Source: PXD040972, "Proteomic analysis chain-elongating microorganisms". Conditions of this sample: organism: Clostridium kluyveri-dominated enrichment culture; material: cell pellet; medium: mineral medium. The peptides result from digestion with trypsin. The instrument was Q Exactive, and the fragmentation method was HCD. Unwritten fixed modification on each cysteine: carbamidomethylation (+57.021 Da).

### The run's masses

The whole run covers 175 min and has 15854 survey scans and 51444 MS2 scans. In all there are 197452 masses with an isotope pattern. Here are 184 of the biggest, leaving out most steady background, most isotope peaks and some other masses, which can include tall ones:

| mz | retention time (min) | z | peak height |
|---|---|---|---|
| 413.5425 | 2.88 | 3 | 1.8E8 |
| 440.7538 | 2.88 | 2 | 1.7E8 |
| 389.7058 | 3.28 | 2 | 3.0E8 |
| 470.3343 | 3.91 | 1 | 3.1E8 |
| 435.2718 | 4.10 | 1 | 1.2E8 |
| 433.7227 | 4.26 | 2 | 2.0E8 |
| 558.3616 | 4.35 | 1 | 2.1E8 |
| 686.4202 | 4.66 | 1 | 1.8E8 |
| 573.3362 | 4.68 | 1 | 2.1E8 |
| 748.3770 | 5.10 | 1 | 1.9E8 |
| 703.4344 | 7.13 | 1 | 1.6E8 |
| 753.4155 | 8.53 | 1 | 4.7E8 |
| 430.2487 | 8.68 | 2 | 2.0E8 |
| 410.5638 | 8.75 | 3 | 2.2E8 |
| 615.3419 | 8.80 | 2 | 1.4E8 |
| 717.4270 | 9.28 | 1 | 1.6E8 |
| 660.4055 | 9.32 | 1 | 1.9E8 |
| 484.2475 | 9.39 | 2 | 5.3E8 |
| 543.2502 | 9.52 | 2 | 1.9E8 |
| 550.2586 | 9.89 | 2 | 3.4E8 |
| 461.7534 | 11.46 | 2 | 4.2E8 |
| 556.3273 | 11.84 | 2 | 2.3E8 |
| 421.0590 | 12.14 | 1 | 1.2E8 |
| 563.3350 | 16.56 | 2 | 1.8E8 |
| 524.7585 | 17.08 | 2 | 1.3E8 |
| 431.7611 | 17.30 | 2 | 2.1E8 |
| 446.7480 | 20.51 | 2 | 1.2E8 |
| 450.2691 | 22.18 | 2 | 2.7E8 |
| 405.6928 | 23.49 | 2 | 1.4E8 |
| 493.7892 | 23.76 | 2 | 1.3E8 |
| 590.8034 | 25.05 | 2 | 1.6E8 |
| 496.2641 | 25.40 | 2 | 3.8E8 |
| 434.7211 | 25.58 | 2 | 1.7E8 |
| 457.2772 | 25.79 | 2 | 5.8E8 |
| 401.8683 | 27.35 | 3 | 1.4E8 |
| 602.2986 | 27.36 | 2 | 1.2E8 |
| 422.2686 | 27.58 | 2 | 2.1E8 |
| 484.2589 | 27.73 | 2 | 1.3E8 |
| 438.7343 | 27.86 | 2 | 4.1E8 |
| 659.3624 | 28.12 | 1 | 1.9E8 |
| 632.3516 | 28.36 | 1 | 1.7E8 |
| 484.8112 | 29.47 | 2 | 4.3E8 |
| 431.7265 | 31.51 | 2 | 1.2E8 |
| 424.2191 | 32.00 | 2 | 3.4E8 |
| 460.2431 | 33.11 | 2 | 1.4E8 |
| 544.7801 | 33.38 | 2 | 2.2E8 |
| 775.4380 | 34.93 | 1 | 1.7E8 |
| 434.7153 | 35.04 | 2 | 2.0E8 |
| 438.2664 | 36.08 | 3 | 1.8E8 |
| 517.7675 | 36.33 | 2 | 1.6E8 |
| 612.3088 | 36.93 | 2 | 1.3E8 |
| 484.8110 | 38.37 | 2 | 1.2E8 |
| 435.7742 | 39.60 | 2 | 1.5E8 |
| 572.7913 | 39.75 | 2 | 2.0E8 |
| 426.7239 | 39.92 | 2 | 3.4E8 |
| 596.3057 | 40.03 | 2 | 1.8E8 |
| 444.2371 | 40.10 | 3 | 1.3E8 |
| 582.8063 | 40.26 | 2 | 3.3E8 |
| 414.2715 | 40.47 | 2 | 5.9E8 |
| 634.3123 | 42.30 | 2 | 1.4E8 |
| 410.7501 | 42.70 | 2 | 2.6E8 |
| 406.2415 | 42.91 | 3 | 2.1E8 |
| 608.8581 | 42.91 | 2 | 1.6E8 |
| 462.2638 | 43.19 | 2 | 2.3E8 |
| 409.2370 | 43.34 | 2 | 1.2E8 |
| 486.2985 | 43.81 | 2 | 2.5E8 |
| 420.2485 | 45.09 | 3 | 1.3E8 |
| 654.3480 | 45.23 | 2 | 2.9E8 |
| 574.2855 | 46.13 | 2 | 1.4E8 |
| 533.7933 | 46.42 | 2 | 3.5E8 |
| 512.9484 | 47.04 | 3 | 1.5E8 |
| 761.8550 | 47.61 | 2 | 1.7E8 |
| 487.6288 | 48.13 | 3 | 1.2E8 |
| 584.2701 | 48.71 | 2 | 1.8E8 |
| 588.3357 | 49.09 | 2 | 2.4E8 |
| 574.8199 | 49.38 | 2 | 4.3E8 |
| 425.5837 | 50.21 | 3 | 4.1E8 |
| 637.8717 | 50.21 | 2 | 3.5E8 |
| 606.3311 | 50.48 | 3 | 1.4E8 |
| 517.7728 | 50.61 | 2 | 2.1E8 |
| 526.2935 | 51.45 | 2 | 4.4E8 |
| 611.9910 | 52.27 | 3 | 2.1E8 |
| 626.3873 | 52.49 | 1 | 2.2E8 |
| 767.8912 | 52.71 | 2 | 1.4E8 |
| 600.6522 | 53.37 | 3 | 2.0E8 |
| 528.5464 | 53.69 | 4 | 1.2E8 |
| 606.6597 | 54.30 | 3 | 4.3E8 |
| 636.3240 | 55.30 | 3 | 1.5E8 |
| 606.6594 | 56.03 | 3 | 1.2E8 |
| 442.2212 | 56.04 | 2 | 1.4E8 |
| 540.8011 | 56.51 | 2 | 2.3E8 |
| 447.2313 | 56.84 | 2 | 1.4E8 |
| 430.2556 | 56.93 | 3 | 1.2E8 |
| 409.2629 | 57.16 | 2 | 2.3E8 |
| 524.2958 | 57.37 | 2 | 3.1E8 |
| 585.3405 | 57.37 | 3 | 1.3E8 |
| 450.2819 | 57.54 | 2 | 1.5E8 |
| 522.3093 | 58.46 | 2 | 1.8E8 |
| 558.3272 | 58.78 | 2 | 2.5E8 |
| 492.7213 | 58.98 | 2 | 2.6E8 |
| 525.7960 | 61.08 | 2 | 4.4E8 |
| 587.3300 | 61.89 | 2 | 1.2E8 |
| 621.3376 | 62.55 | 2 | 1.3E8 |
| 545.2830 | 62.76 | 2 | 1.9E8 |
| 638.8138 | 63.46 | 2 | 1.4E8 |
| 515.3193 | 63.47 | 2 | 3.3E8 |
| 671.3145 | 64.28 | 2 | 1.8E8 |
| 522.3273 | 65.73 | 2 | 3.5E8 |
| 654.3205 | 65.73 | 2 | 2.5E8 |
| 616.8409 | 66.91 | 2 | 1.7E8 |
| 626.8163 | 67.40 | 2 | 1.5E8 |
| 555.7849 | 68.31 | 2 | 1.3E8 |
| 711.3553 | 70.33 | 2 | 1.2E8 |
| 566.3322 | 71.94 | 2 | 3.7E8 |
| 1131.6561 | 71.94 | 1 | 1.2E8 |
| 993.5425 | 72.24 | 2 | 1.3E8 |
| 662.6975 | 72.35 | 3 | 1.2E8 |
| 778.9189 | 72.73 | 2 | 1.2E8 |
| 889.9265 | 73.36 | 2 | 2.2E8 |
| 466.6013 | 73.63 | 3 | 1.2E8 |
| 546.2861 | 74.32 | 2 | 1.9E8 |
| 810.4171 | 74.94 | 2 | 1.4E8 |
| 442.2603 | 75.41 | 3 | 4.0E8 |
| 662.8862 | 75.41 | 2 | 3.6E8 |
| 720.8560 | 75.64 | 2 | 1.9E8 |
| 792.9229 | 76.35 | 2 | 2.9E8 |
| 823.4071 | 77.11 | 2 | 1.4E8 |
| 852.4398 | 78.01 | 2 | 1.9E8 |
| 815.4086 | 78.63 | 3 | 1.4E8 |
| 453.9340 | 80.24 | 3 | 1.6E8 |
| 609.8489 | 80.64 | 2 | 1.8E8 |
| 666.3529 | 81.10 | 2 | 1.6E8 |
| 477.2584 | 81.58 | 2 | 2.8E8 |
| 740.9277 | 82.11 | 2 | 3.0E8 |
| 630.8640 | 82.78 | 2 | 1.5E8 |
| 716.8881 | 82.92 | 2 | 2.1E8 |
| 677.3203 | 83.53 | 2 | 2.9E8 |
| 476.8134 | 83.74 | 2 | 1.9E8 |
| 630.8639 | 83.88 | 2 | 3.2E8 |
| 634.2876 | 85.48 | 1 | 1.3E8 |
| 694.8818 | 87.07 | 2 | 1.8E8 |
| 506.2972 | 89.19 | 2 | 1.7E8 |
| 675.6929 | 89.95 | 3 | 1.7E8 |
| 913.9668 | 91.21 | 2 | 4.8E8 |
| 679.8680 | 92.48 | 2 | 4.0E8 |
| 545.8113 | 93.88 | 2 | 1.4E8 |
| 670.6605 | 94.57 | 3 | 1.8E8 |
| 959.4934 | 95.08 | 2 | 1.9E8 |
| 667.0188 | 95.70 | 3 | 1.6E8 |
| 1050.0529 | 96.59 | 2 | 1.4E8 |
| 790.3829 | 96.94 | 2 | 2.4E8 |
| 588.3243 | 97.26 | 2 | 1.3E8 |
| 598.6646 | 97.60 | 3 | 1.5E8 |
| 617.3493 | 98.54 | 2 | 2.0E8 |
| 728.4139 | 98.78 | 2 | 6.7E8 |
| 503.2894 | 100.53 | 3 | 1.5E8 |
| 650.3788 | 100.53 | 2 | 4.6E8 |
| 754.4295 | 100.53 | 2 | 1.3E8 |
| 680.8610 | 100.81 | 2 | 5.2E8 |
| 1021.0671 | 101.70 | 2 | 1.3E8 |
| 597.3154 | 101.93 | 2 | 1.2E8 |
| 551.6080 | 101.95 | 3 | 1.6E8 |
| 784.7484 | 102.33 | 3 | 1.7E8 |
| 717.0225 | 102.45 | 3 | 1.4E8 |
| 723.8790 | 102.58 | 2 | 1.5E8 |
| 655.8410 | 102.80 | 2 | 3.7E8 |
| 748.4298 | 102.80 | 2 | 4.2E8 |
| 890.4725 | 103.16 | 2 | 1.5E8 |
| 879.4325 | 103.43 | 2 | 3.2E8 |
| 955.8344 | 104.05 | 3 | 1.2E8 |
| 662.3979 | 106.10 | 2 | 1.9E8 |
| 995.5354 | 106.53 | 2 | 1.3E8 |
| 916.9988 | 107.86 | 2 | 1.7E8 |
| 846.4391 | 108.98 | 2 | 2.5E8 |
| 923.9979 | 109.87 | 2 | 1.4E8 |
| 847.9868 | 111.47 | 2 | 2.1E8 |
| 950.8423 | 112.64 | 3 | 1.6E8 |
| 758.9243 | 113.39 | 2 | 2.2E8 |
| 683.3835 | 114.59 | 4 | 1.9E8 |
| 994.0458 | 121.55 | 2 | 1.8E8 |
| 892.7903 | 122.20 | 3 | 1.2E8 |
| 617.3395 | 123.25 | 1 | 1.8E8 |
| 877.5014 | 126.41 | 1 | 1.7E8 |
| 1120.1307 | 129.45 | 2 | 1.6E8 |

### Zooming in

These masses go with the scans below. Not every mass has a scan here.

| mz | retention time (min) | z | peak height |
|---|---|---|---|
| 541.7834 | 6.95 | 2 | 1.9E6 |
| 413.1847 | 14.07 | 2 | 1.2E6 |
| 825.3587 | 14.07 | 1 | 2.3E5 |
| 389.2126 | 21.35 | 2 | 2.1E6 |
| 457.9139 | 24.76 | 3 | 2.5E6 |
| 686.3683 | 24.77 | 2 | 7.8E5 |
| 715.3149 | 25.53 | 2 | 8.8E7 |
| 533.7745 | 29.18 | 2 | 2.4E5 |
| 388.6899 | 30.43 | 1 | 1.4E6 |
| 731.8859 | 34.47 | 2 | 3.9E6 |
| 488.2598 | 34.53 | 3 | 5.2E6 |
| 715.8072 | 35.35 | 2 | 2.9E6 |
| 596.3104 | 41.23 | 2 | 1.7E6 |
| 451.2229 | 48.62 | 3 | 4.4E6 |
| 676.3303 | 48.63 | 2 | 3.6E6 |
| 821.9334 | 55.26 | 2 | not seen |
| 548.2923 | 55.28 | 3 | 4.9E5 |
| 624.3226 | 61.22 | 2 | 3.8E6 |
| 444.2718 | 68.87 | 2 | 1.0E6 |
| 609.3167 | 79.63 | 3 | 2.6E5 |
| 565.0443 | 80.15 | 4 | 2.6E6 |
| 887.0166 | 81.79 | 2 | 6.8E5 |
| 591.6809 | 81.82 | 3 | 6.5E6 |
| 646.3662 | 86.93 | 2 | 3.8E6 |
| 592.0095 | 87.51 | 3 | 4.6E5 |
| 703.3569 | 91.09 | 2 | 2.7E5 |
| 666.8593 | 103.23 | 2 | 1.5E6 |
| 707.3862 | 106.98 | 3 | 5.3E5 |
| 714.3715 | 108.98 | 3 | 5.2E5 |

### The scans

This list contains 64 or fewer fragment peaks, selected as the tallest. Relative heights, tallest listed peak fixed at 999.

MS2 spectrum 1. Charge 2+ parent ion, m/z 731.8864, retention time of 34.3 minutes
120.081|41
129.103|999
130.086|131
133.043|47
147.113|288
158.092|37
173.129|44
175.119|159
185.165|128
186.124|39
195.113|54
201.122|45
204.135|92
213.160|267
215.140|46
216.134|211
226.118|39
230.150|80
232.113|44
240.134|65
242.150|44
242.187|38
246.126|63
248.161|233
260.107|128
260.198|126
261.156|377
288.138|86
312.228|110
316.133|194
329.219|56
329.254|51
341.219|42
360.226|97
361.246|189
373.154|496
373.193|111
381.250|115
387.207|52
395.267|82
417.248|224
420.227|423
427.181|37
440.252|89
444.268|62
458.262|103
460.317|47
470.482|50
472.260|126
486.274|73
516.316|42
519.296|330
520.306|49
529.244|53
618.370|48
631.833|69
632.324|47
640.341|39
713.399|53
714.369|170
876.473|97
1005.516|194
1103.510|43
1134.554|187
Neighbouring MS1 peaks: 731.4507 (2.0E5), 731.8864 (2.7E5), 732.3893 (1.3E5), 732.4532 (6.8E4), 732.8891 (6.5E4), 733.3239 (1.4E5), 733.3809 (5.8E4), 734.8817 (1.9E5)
Sequence: LSKEEAEDTVITK (99%)
Marked peaks:
  129.103 y1-18
  130.086 y1-17
  147.113 y1
  173.129 a2
  201.122 b2
  230.150 y2-18
  248.161 y2
  329.219 b3
  361.246 y3
  440.252 b4-18
  458.262 b4
  460.317 y4
  631.833 y11^2+
  640.341 b6-18
  876.473 y8
  1005.516 y9
  1134.554 y10

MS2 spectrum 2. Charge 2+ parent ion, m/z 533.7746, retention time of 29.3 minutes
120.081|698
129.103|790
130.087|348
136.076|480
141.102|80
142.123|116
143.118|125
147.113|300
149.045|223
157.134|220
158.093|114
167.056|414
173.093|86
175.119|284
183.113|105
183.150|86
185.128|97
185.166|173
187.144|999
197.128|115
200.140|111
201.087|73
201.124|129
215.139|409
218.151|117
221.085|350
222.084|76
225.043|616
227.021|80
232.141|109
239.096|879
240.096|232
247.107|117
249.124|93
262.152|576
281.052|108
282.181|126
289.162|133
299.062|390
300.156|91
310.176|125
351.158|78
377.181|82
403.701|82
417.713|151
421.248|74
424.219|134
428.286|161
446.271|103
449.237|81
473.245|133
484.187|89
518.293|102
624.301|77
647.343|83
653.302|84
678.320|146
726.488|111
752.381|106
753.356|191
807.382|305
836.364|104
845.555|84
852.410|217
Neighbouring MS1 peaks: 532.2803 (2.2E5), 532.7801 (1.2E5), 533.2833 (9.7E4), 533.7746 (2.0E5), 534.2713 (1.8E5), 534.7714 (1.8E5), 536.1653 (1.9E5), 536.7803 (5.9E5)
Sequence: TIVEAENYK (90%)
Marked peaks:
  129.103 y1-18
  130.087 y1-17
  136.076 imm Y
  147.113 y1
  187.144 a2
  197.128 b2-18
  215.139 b2
  300.156 int(VEA)
  310.176 y2
  424.219 y3
  624.301 y5
  852.410 y7

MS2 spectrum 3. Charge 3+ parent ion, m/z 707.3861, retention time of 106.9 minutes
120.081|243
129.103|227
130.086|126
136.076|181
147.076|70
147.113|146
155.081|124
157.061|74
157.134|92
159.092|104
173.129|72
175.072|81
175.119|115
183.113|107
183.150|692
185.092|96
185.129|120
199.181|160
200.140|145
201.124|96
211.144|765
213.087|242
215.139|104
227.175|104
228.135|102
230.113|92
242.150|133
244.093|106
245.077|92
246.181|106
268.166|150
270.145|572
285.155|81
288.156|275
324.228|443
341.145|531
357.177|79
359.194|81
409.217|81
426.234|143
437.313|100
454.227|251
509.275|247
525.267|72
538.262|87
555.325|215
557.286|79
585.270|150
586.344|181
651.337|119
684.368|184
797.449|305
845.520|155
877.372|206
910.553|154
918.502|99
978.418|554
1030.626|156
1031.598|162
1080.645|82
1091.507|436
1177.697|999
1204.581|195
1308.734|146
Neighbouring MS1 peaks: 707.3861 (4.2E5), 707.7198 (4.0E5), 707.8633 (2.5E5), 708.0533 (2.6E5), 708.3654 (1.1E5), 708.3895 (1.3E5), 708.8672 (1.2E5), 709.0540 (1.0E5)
Sequence: SSIAPDQLMPGLILETGHIK (99%)
Marked peaks:
  129.103 y1-18
  130.086 y1-17
  147.076 a2
  147.113 y1
  157.061 b2-18
  175.072 b2
  268.166 int(PGL)
  270.145 b3-18
  288.156 b3
  341.145 int(PDQ)
  357.177 int(DQL)
  359.194 b4
  409.217 int(TGHI)
  555.325 y5
  585.270 int(PDQLM)
  684.368 y6
  797.449 y7
  1080.645 y10
  1177.697 y11
  1308.734 y12

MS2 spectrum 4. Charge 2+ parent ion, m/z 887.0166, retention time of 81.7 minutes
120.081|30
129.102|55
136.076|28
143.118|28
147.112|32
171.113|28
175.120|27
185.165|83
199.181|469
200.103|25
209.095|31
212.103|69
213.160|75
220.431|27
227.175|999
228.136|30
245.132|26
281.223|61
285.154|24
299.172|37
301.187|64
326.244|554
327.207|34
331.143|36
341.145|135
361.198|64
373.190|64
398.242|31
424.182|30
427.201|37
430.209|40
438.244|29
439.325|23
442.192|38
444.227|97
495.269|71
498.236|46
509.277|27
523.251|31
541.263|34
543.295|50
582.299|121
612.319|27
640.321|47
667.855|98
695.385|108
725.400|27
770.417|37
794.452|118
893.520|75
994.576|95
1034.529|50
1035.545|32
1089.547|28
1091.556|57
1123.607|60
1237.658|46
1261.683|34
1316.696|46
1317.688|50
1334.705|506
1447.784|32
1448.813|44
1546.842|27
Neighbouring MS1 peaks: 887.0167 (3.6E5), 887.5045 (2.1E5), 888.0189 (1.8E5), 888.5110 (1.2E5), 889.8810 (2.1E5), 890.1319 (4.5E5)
Sequence: IIVLPNETVVLSGHGPK (99%)
Marked peaks:
  129.102 y1-18
  147.112 y1
  185.165 int(IV-28)
  199.181 a2
  212.103 int(PN)
  213.160 int(IV)
  227.175 b2
  301.187 y3
  326.244 b3
  341.145 int(PNE)
  438.244 y4
  439.325 b4
  442.192 int(PNET)
  495.269 y5
  541.263 int(PNETV)
  582.299 y6
  667.855 y13^2+
  695.385 y7
  794.452 y8
  893.520 y9
  994.576 y10
  1123.607 y11
  1237.658 y12
  1316.696 y13-18
  1317.688 y13-17
  1334.705 y13
  1447.784 y14
  1546.842 y15

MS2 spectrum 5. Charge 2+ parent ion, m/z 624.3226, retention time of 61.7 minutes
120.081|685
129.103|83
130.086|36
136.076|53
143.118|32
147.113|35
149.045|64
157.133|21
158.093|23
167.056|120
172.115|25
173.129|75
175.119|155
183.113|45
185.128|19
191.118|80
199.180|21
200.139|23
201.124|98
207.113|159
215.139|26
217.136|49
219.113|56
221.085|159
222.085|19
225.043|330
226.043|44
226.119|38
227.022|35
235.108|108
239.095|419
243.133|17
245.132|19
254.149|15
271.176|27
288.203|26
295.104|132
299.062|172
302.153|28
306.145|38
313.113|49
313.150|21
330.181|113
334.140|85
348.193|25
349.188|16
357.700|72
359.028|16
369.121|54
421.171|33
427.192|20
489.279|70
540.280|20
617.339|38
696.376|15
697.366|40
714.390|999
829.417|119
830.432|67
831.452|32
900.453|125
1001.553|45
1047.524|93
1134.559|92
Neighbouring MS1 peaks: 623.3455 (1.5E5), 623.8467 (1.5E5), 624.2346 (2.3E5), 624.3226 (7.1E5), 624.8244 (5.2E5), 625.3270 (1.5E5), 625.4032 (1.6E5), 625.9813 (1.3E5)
Sequence: ISFADPQSNIR (99%)
Marked peaks:
  120.081 imm F
  158.093 y1-17
  173.129 a2
  175.119 y1
  183.113 b2-18
  191.118 int(FA-28)
  201.124 b2
  207.113 int(SF-28)
  219.113 int(FA)
  226.119 int(PQ)
  235.108 int(SF)
  271.176 y2-17
  288.203 y2
  306.145 int(SFA)
  313.150 int(PQS)
  330.181 b3-18
  334.140 int(FAD)
  348.193 b3
  349.188 y6-17^2+
  357.700 y6^2+
  421.171 int(SFAD)
  427.192 int(PQSN)
  489.279 y4
  540.280 int(PQSNI)
  617.339 y5
  696.376 y6-18
  697.366 y6-17
  714.390 y6
  829.417 y7
  900.453 y8
  1047.524 y9
  1134.559 y10

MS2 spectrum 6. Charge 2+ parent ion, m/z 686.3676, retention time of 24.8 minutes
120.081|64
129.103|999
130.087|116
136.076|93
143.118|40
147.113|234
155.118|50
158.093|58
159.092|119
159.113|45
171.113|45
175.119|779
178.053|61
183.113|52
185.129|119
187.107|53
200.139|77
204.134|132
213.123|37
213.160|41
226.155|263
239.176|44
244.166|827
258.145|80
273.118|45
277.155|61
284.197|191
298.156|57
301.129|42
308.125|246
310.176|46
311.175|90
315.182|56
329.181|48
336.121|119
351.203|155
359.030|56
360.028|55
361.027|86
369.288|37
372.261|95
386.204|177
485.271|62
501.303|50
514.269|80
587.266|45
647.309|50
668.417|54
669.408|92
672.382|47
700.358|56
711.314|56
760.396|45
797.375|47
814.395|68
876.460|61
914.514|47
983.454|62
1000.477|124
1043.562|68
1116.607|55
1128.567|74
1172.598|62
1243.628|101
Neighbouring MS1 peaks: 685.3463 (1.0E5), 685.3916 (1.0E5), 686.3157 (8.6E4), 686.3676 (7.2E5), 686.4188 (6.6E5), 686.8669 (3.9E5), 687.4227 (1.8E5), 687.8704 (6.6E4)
Sequence: KAEEELNWKPK (99%)
Marked peaks:
  129.103 y1-18
  130.087 y1-17
  147.113 y1
  159.092 imm W
  183.113 b2-17
  200.139 b2
  226.155 y2-18
  244.166 y2
  311.175 b3-18
  329.181 b3
  372.261 y3
  587.266 b5
  672.382 y5
  700.358 b6
  797.375 b7-17
  814.395 b7
  914.514 y7
  983.454 b8-17
  1000.477 b8
  1043.562 y8
  1128.567 b9
  1172.598 y9
  1243.628 y10

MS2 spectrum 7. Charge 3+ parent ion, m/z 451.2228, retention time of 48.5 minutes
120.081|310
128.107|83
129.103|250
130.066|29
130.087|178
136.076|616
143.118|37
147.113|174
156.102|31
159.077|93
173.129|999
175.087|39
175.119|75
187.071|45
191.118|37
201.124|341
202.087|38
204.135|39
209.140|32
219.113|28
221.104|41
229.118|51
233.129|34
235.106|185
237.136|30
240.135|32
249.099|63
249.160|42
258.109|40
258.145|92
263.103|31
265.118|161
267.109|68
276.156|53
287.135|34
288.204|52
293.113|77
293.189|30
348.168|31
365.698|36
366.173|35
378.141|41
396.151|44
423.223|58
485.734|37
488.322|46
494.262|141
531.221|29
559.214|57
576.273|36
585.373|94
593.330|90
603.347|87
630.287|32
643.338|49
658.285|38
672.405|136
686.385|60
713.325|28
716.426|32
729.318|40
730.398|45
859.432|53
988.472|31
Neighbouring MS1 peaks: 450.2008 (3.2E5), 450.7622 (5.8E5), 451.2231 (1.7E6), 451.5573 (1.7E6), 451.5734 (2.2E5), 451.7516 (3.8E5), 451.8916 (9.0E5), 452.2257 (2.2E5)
Sequence: SLYEEHVAFEK (99%)
Marked peaks:
  120.081 imm F
  129.103 y1-18
  130.087 y1-17
  136.076 imm Y
  147.113 y1
  173.129 a2
  191.118 int(AF-28)
  201.124 b2
  209.140 int(HV-28)
  219.113 int(AF)
  237.136 int(HV)
  249.099 int(EH-18)
  258.145 y2-18
  265.118 int(YE-28)
  267.109 int(EH)
  276.156 y2
  293.113 int(YE)
  365.698 y6^2+
  378.141 int(EEH-18)
  396.151 int(EEH)
  423.223 y3
  485.734 y8-18^2+
  494.262 y4
  559.214 int(YEEH)
  576.273 y9^2+
  593.330 y5
  859.432 y7
  988.472 y8

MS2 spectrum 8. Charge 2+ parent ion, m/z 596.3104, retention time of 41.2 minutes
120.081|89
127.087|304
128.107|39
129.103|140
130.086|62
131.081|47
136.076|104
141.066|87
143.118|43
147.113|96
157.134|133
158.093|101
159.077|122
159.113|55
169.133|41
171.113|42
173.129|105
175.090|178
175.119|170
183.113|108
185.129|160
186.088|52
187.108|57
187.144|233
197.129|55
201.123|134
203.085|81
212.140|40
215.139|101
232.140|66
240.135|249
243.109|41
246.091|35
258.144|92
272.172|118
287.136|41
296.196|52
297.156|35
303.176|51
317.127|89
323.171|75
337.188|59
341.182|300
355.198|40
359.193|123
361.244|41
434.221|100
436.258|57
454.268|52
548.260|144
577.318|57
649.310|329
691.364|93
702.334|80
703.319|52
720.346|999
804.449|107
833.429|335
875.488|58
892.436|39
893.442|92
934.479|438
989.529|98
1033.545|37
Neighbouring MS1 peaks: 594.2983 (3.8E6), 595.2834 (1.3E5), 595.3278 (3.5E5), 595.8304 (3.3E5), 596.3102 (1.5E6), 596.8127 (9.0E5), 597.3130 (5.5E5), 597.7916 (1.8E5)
Sequence: GTVTIATNMAGR (99%)
Marked peaks:
  131.081 a2
  141.066 b2-18
  157.134 int(IA-28)
  158.093 y1-17
  159.077 b2
  173.129 int(TV-28)
  175.090 int(MA-28)
  175.119 y1
  183.113 int(TV-18)
  185.129 int(IA)
  187.144 int(TI-28)
  197.129 int(TI-18)
  201.123 int(TV)
  203.085 int(MA)
  215.139 int(TI)
  232.140 y2
  240.135 b3-18
  246.091 int(NM)
  258.144 b3
  287.136 int(ATN)
  303.176 y3
  317.127 int(NMA)
  341.182 b4-18
  359.193 b4
  434.221 y4
  454.268 b5-18
  548.260 y5
  649.310 y6
  702.334 y7-18
  703.319 y7-17
  720.346 y7
  833.429 y8
  934.479 y9
  1033.545 y10

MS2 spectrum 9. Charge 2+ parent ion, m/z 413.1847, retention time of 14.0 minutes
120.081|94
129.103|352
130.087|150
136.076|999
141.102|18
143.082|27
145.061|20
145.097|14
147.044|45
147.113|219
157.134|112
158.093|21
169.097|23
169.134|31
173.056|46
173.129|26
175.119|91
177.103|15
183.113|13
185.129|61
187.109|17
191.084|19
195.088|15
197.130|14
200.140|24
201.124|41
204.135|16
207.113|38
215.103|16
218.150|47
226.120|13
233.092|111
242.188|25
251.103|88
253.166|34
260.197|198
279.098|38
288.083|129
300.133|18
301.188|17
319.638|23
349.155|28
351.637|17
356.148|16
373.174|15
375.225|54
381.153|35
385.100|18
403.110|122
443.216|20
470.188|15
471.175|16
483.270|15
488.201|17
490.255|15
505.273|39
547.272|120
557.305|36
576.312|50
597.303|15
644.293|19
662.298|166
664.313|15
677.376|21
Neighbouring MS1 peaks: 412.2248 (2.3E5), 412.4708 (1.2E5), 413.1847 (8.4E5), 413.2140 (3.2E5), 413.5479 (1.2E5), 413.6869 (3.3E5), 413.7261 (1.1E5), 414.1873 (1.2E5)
Sequence: YDGDDLK (99%)
Marked peaks:
  129.103 y1-18
  130.087 y1-17
  136.076 imm Y
  145.061 int(DG-28)
  147.113 y1
  173.056 int(DG)
  242.188 y2-18
  251.103 a2
  260.197 y2
  279.098 b2
  288.083 int(DGD)
  375.225 y3
  403.110 int(DGDD)
  490.255 y4
  547.272 y5
  644.293 y6-18
  662.298 y6

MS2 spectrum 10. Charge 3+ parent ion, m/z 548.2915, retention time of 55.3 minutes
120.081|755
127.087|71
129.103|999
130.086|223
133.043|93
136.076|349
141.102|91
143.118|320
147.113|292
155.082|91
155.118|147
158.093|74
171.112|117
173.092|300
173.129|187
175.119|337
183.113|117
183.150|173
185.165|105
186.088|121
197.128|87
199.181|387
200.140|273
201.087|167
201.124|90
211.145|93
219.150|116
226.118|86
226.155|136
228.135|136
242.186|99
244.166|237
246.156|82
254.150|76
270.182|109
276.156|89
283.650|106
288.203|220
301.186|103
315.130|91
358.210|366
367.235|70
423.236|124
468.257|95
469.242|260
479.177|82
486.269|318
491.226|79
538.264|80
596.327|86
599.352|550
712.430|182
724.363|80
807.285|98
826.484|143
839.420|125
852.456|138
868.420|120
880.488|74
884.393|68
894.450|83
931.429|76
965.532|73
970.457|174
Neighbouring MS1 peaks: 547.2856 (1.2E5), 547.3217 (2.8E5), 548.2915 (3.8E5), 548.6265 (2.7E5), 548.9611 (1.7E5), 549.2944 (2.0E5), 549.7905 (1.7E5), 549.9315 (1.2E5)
Sequence: GIKDCTAANLLQGGPK (99%)
Marked peaks:
  129.103 y1-18
  130.086 y1-17
  133.043 imm C(cam)
  141.102 b3-18^2+
  143.118 a2
  147.113 y1
  171.112 b2
  226.155 y2-18
  244.166 y2
  301.186 y3
  358.210 y4
  469.242 y5-17
  486.269 y5
  599.352 y6
  712.430 y7
  826.484 y8
  880.488 y9-17
  931.429 b9

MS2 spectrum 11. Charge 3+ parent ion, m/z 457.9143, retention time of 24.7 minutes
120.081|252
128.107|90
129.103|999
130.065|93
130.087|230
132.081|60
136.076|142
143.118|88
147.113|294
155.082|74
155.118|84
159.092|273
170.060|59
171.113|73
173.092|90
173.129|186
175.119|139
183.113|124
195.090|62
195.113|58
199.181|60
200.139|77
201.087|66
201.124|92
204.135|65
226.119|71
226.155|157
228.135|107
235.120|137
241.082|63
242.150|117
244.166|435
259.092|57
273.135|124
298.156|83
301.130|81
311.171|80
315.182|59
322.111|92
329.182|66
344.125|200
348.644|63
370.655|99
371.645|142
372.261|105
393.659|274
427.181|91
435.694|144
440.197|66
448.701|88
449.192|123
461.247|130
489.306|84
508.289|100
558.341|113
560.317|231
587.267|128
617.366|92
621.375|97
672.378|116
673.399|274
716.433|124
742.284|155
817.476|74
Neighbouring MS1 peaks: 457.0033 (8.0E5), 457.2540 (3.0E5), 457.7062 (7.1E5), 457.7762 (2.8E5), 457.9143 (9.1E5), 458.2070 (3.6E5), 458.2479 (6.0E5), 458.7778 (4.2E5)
The same neutral mass as scan 6, at another charge and at about the same time. Shared peaks include scan 6's b2, b3, b5, y1, y2, y3 and y5.
Sequence: KAEEELNWKPK (99%)
Marked peaks:
  129.103 y1-18
  130.087 y1-17
  147.113 y1
  159.092 imm W
  183.113 b2-17
  200.139 b2
  226.155 y2-18
  244.166 y2
  311.171 b3-18
  329.182 b3
  372.261 y3
  558.341 y4
  587.267 b5
  672.378 y5

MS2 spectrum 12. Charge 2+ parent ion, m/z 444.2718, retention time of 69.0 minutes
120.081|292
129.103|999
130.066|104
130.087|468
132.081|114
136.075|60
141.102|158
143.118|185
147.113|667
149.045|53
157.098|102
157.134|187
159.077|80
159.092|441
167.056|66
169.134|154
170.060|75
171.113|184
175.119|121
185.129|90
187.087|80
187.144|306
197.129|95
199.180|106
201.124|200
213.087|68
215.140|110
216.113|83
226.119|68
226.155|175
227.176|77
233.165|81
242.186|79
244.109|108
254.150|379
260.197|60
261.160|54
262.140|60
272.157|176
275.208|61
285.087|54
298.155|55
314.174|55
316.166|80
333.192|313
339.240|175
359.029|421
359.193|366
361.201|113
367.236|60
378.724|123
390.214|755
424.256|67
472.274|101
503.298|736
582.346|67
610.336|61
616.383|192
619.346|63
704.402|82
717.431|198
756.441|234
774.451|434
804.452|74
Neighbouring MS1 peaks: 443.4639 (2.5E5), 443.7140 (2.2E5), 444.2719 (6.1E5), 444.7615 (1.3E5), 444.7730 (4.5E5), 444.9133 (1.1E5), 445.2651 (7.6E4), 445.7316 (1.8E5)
Sequence: LGTIIGWK (99%)
Marked peaks:
  129.103 y1-18
  130.087 y1-17
  143.118 a2
  147.113 y1
  159.077 int(GT)
  159.092 imm W
  171.113 b2
  187.144 int(TI-28)
  197.129 int(TI-18)
  199.180 int(II-28)
  215.140 int(TI)
  216.113 int(GW-28)
  227.176 int(II)
  244.109 int(GW)
  254.150 b3-18
  272.157 b3
  316.166 y2-17
  333.192 y2
  367.236 b4-18
  378.724 y7-18^2+
  390.214 y3
  503.298 y4
  616.383 y5
  717.431 y6
  756.441 y7-18
  774.451 y7

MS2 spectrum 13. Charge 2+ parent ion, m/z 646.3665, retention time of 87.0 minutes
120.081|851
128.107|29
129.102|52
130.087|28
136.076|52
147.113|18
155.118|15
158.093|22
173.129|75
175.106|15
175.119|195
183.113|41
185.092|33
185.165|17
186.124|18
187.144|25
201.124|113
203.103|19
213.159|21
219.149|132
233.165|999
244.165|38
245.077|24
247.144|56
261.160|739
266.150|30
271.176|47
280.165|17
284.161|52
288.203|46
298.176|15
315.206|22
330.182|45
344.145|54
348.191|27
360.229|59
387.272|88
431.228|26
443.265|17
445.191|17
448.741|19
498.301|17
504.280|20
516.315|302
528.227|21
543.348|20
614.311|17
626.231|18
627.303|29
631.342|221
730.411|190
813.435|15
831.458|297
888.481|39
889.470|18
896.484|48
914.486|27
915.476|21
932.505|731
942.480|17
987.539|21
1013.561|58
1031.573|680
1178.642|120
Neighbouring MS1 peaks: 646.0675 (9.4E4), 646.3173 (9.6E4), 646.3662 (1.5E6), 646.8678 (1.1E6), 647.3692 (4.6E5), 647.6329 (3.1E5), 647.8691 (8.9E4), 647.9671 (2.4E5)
Sequence: IFVTSIDEVIR (55%) / IFVSTIDEVIR (15%)
Marked peaks (first sequence):
  120.081 imm F
  158.093 y1-17
  173.129 int(VT-28)
  175.119 y1
  183.113 int(VT-18)
  185.165 int(VI-28)
  201.124 int(VT)
  213.159 int(VI)
  219.149 int(FV-28)
  233.165 a2
  245.077 int(DE)
  247.144 int(FV)
  261.160 b2
  271.176 y2-17
  288.203 y2
  330.182 int(FVT-18)
  344.145 int(DEV)
  348.191 int(FVT)
  360.229 b3
  387.272 y3
  443.265 b4-18
  445.191 int(SIDE)
  498.301 y4-18
  516.315 y4
  614.311 y5-17
  631.342 y5
  831.458 y7
  914.486 y8-18
  915.476 y8-17
  932.505 y8
  1013.561 y9-18
  1031.573 y9
  1178.642 y10

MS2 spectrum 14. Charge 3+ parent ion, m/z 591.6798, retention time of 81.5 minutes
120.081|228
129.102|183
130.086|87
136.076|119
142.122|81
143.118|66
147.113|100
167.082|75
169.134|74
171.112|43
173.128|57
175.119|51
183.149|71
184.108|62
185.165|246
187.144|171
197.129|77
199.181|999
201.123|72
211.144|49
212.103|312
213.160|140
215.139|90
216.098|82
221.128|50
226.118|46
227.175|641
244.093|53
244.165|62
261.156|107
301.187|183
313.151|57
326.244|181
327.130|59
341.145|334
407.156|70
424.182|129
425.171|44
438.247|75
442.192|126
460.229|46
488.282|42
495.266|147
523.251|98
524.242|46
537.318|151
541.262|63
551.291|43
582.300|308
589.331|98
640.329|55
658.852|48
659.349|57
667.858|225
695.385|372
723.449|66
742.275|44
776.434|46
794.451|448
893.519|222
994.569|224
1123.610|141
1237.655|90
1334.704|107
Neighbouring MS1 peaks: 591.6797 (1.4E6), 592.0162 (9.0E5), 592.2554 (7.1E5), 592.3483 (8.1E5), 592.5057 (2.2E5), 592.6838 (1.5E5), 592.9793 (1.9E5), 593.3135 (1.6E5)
Same neutral mass as scan 4, in a different charge state and at about the same time. Recurring here: that scan's y7, y8, y9, y10, y11, y12, y13 and y13^2+.
Sequence: IIVLPNETVVLSGHGPK (99%)
Marked peaks:
  129.102 y1-18
  130.086 y1-17
  147.113 y1
  173.128 int(TV-28)
  183.149 int(LP-28)
  184.108 int(PN-28)
  185.165 int(IV-28)
  199.181 a2
  201.123 int(TV)
  211.144 int(LP)
  212.103 int(PN)
  213.160 int(IV)
  216.098 int(NE-28)
  227.175 b2
  244.093 int(NE)
  244.165 y2
  301.187 y3
  326.244 b3
  341.145 int(PNE)
  438.247 y4
  442.192 int(PNET)
  495.266 y5
  541.262 int(PNETV)
  582.300 y6
  640.329 int(PNETVV)
  658.852 y13-18^2+
  659.349 y13-17^2+
  667.858 y13^2+
  695.385 y7
  776.434 y8-18
  794.451 y8
  893.519 y9
  994.569 y10
  1123.610 y11
  1237.655 y12
  1334.704 y13

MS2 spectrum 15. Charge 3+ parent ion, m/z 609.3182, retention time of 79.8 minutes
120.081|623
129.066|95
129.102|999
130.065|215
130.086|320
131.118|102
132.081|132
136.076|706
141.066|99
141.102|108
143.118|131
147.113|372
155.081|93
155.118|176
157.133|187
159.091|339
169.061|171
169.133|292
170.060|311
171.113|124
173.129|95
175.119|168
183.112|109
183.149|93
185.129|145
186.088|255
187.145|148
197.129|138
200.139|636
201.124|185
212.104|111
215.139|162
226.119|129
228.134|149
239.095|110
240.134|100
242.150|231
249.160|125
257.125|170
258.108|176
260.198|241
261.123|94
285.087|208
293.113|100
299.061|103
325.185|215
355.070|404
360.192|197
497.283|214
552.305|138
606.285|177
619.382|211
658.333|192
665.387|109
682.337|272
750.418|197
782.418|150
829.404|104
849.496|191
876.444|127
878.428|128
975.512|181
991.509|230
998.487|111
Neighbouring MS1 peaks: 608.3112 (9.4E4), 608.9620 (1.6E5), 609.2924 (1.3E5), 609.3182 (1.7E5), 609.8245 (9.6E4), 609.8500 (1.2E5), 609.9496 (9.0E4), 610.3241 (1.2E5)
Sequence: GSRPVIGDTDYIYEIK (90%)
Marked peaks:
  129.102 y1-18
  130.086 y1-17
  136.076 imm Y
  147.113 y1
  260.198 y2
  497.283 b5
  552.305 y4
  665.387 y5
  782.418 b8
  876.444 y15-17^2+
  998.487 b10
Probably mixed in: ANAIVMPYVIK, charge 2, m/z 609.85; its peaks: b2 186.088, b3 257.125, y5 619.382, y6 750.418, y7 849.496

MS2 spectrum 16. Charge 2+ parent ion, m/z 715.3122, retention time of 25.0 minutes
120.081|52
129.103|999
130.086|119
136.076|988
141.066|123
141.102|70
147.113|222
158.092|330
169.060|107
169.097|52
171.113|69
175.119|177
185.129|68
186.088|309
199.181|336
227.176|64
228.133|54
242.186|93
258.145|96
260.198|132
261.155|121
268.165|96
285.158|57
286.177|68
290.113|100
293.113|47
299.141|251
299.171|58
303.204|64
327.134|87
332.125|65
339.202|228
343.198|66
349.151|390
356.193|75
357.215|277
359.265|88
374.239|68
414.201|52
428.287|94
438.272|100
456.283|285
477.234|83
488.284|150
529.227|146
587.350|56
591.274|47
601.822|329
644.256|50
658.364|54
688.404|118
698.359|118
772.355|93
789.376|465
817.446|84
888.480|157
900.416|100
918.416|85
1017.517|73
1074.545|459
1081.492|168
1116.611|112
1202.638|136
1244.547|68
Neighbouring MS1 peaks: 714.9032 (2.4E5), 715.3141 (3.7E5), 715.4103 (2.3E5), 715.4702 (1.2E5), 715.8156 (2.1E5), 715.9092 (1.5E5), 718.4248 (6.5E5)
Sequence: NAYYEPTNTDNK (99%)
Marked peaks:
  129.103 y1-18
  130.086 y1-17
  136.076 imm Y
  147.113 y1
  158.092 a2
  169.060 b2-17
  186.088 b2
  261.155 y2
  332.125 b3-17
  349.151 b3
  414.201 int(PTNT)
  477.234 y4
  529.227 int(PTNTD)
  591.274 y5
  772.355 y7-17
  789.376 y7
  900.416 y8-18
  918.416 y8
  1081.492 y9
  1244.547 y10

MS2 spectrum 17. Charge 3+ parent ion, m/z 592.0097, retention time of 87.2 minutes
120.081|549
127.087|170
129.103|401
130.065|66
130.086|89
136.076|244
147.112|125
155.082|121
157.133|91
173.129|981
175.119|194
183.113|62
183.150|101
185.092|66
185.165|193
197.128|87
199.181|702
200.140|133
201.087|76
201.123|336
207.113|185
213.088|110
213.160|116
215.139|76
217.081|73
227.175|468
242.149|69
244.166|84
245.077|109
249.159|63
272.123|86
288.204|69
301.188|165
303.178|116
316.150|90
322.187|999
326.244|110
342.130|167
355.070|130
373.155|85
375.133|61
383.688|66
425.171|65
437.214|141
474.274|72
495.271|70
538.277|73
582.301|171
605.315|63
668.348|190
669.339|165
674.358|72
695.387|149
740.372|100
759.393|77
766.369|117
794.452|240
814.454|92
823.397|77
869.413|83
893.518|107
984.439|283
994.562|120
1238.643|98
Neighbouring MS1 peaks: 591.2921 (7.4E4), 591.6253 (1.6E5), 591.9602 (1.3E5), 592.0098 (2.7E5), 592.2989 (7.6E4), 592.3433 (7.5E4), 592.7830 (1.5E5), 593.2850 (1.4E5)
Against scan 4, this peptide measures about 0.99 Da heavier. Shared peaks include that scan's y1, y3, y5, y6, y7, y8, y9 and y10. Moved by the same mass, divided by the ion's charge: that scan's y12 to 1238.643, y13^2+ to 668.348.
Sequence: IIVLPN(+0.98)ETVVLSGHGPK (95%)
Marked peaks:
  129.103 y1-18
  130.086 y1-17
  147.112 y1
  199.181 a2
  227.175 b2
  244.166 y2
  301.188 y3
  326.244 b3
  342.130 int(PN(+0.98)E)
  495.271 y5
  582.301 y6
  668.348 y13^2+
  695.387 y7
  794.452 y8
  814.454 b16^2+
  893.518 y9
  994.562 y10
  1238.643 y12

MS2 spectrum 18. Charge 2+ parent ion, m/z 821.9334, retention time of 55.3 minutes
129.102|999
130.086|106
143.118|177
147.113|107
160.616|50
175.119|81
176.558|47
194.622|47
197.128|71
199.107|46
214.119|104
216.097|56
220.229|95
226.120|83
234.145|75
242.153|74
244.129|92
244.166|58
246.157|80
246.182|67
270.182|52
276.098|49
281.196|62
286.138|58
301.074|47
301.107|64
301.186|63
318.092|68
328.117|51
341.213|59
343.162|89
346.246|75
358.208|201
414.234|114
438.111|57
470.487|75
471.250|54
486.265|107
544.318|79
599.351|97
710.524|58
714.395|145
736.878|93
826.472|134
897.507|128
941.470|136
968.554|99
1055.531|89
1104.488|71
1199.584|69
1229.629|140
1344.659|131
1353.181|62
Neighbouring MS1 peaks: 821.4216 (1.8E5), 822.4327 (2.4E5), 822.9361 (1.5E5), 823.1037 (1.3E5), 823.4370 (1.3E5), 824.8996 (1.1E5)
Same neutral mass as scan 10, in a different charge state and at about the same time. Recurring here: scan 10's y1, y2, y3, y4, y5, y6 and y8.
Sequence: GIKDCTAANLLQGGPK (99%)
Marked peaks:
  129.102 y1-18
  130.086 y1-17
  143.118 a2
  147.113 y1
  226.120 int(TAA-18)
  244.129 int(TAA)
  244.166 y2
  281.196 b3-18
  301.186 y3
  358.208 y4
  414.234 b4
  486.265 y5
  599.351 y6
  736.878 y14^2+
  826.472 y8
  897.507 y9
  968.554 y10
  1229.629 y12
  1344.659 y13

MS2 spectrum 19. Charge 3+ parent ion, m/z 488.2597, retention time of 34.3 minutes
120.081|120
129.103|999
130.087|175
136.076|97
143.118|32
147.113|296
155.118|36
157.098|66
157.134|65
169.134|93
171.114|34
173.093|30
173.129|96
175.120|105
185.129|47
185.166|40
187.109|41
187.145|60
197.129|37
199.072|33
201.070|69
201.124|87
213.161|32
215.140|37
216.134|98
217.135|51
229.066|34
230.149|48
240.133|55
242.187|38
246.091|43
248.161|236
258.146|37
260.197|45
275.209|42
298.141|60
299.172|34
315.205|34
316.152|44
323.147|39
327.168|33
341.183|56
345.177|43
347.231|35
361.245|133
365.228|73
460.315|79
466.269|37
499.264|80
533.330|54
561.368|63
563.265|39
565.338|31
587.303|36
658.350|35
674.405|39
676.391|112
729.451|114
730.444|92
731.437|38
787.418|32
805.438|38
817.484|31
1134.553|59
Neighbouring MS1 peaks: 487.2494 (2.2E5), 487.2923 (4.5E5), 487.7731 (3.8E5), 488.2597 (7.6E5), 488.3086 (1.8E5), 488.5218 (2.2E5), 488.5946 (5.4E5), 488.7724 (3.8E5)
The same neutral mass as scan 1, at another charge and at about the same time. Recurring here: that scan's b2, y1, y2, y3, y4 and y10.
Sequence: LSKEEAEDTVITK (99%)
Marked peaks:
  129.103 y1-18
  130.087 y1-17
  147.113 y1
  173.129 a2
  201.124 b2
  230.149 y2-18
  248.161 y2
  298.141 int(DTV-18)
  316.152 int(DTV)
  327.168 int(SKE-18)
  345.177 int(SKE)
  361.245 y3
  460.315 y4
  561.368 y5
  587.303 b5
  658.350 b6
  676.391 y6
  787.418 y7-18
  805.438 y7
  1134.553 y10

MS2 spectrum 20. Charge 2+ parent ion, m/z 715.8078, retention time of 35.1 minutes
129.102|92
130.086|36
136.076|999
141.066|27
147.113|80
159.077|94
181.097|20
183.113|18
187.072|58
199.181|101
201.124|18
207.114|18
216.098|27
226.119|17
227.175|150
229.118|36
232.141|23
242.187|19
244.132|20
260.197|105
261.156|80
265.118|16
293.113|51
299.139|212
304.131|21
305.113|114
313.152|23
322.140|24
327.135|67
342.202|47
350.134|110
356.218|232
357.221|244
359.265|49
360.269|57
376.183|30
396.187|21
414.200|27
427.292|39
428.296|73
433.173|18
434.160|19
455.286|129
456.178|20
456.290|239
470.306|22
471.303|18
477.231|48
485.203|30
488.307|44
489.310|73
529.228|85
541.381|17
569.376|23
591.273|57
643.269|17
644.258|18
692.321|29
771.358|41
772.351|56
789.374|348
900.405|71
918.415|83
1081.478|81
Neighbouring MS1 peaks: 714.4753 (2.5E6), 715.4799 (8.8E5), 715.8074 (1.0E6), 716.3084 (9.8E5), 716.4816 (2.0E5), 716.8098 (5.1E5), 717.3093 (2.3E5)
Relative to scan 16, this peptide measures about 0.99 Da heavier. Shared peaks include scan 16's y1, y2, y4, y5, y7, y8 and y9. Shifted by that mass: scan 16's b3 to 350.134.
Sequence: N(+0.98)AYYEPTNTDNK (98%)
Marked peaks:
  129.102 y1-18
  130.086 y1-17
  136.076 imm Y
  147.113 y1
  159.077 a2
  187.072 b2
  216.098 int(TN)
  244.132 y2-17
  261.156 y2
  265.118 int(YE-28)
  293.113 int(YE)
  299.139 int(YY-28)
  313.152 int(PTN)
  322.140 a3
  327.135 int(YY)
  350.134 b3
  376.183 y3
  414.200 int(PTNT)
  456.178 int(YYE)
  477.231 y4
  529.228 int(PTNTD)
  591.273 y5
  643.269 int(PTNTDN)
  692.321 y6
  771.358 y7-18
  772.351 y7-17
  789.374 y7
  900.405 y8-18
  918.415 y8
  1081.478 y9

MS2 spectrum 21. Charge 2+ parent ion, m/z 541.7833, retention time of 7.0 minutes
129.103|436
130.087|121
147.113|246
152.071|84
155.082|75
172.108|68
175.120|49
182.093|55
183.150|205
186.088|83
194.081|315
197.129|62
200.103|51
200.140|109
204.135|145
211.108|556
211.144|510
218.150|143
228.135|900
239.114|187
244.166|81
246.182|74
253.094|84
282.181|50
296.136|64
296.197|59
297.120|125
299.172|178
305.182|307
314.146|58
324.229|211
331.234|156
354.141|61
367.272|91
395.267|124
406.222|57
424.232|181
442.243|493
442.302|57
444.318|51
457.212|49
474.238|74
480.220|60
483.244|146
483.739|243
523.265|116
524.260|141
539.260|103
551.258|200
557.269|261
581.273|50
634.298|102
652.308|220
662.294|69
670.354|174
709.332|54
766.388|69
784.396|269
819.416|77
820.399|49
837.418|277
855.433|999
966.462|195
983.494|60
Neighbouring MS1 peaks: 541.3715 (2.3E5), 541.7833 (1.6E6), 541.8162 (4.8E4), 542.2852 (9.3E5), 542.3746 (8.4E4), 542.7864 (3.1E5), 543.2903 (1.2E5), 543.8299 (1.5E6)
Sequence: VQANLDHTGK (99%)
Marked peaks:
  129.103 y1-18
  130.087 y1-17
  147.113 y1
  172.108 int(QA-28)
  186.088 int(AN)
  200.103 int(QA)
  200.140 a2
  204.135 y2
  211.108 b2-17
  228.135 b2
  239.114 int(HT)
  253.094 int(DH)
  296.136 int(HTG)
  299.172 b3
  305.182 y3
  314.146 int(QAN)
  354.141 int(DHT)
  424.232 y4-18
  442.243 y4
  480.220 int(NLDH)
  483.244 y9-18^2+
  483.739 y9-17^2+
  539.260 y5-18
  557.269 y5
  670.354 y6
  766.388 y7-18
  784.396 y7
  837.418 y8-18
  855.433 y8
  966.462 y9-17
  983.494 y9

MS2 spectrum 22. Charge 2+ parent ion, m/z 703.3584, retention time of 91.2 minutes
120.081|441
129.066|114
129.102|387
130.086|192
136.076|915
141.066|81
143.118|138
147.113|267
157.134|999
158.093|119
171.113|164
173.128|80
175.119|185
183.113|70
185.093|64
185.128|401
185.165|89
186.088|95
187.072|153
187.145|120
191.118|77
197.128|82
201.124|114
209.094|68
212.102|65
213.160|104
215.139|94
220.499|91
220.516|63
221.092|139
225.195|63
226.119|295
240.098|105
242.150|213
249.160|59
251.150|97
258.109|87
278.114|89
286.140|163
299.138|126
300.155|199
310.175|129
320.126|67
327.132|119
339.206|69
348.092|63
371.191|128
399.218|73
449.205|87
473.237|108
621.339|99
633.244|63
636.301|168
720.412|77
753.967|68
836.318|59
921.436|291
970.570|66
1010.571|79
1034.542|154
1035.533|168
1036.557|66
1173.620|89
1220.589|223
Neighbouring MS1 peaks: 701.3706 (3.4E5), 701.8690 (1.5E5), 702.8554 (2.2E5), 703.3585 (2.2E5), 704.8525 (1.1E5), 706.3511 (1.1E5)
Sequence: AIGEIGLDYYYK via the M+1 peak (99%)
Marked peaks:
  129.102 y1-18
  130.086 y1-17
  136.076 imm Y
  143.118 int(IG-28)
  147.113 y1
  157.134 a2
  171.113 int(IG)
  185.128 b2
  187.072 int(GE)
  242.150 b3
  286.140 int(GLD)
  299.138 int(YY-28)
  300.155 int(IGE)
  310.175 y2
  327.132 int(YY)
  371.191 b4
  449.205 int(GLDY)
  473.237 y3
  636.301 y4
  921.436 y7
  1220.589 y10

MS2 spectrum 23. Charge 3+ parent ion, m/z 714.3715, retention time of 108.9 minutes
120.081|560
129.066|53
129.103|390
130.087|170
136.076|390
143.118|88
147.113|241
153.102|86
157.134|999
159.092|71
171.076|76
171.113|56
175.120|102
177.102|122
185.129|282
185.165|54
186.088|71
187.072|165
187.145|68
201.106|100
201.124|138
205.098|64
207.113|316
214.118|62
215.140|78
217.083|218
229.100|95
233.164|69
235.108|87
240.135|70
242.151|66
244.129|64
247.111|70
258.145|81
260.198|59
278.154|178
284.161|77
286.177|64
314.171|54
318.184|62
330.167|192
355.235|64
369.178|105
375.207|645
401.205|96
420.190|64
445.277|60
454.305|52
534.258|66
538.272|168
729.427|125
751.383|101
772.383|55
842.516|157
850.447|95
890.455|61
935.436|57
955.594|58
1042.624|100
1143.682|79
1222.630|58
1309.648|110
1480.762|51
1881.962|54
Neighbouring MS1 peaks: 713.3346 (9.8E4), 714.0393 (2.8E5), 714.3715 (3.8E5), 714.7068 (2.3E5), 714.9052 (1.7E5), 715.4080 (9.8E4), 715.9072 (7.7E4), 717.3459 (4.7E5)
Sequence: AITDLFGLSEDKVNVYPMK via the M+1 peak (99%)
Marked peaks:
  120.081 imm F
  129.103 y1-18
  130.087 y1-17
  136.076 imm Y
  143.118 int(GL-28)
  147.113 y1
  157.134 a2
  171.113 int(GL)
  177.102 int(FG-28)
  185.129 b2
  187.145 int(IT-28)
  201.106 int(PM-28)
  201.124 int(LS)
  205.098 int(FG)
  214.118 int(VN)
  215.140 int(IT)
  217.083 int(TD)
  229.100 int(PM)
  240.135 int(GLS-18)
  244.129 int(DK)
  258.145 int(GLS)
  278.154 y2
  286.177 b3
  318.184 int(LFG)
  330.167 int(ITD)
  375.207 y3
  401.205 b4
  538.272 y4
  751.383 y6
  850.447 y7
  1309.648 y11

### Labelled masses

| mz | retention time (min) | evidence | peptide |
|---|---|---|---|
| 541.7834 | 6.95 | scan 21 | VQANLDHTGK |
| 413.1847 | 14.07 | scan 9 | YDGDDLK |
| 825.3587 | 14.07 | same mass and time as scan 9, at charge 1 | YDGDDLK |
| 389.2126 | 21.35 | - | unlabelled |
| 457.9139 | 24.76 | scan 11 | KAEEELNWKPK |
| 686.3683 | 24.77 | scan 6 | KAEEELNWKPK |
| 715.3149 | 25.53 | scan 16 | NAYYEPTNTDNK |
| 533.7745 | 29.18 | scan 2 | TIVEAENYK |
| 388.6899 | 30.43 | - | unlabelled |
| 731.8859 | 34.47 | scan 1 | LSKEEAEDTVITK |
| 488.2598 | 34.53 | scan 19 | LSKEEAEDTVITK |
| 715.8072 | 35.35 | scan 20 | N(+0.98)AYYEPTNTDNK |
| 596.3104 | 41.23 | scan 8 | GTVTIATNMAGR |
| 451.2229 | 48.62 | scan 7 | SLYEEHVAFEK |
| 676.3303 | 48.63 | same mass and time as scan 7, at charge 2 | SLYEEHVAFEK |
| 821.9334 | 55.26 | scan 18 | GIKDCTAANLLQGGPK |
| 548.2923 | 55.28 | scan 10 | GIKDCTAANLLQGGPK |
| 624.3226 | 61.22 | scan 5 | ISFADPQSNIR |
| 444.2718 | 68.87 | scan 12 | LGTIIGWK |
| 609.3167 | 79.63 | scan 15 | GSRPVIGDTDYIYEIK |
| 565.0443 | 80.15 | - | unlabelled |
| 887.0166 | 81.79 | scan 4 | IIVLPNETVVLSGHGPK |
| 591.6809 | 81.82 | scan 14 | IIVLPNETVVLSGHGPK |
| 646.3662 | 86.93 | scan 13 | IFVTSIDEVIR (uncertain) |
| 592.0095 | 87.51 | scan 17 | IIVLPN(+0.98)ETVVLSGHGPK |
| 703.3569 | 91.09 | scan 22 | AIGEIGLDYYYK via the M+1 peak |
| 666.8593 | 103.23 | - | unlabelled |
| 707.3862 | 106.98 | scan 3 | SSIAPDQLMPGLILETGHIK |
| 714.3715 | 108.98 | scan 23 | AITDLFGLSEDKVNVYPMK via the M+1 peak |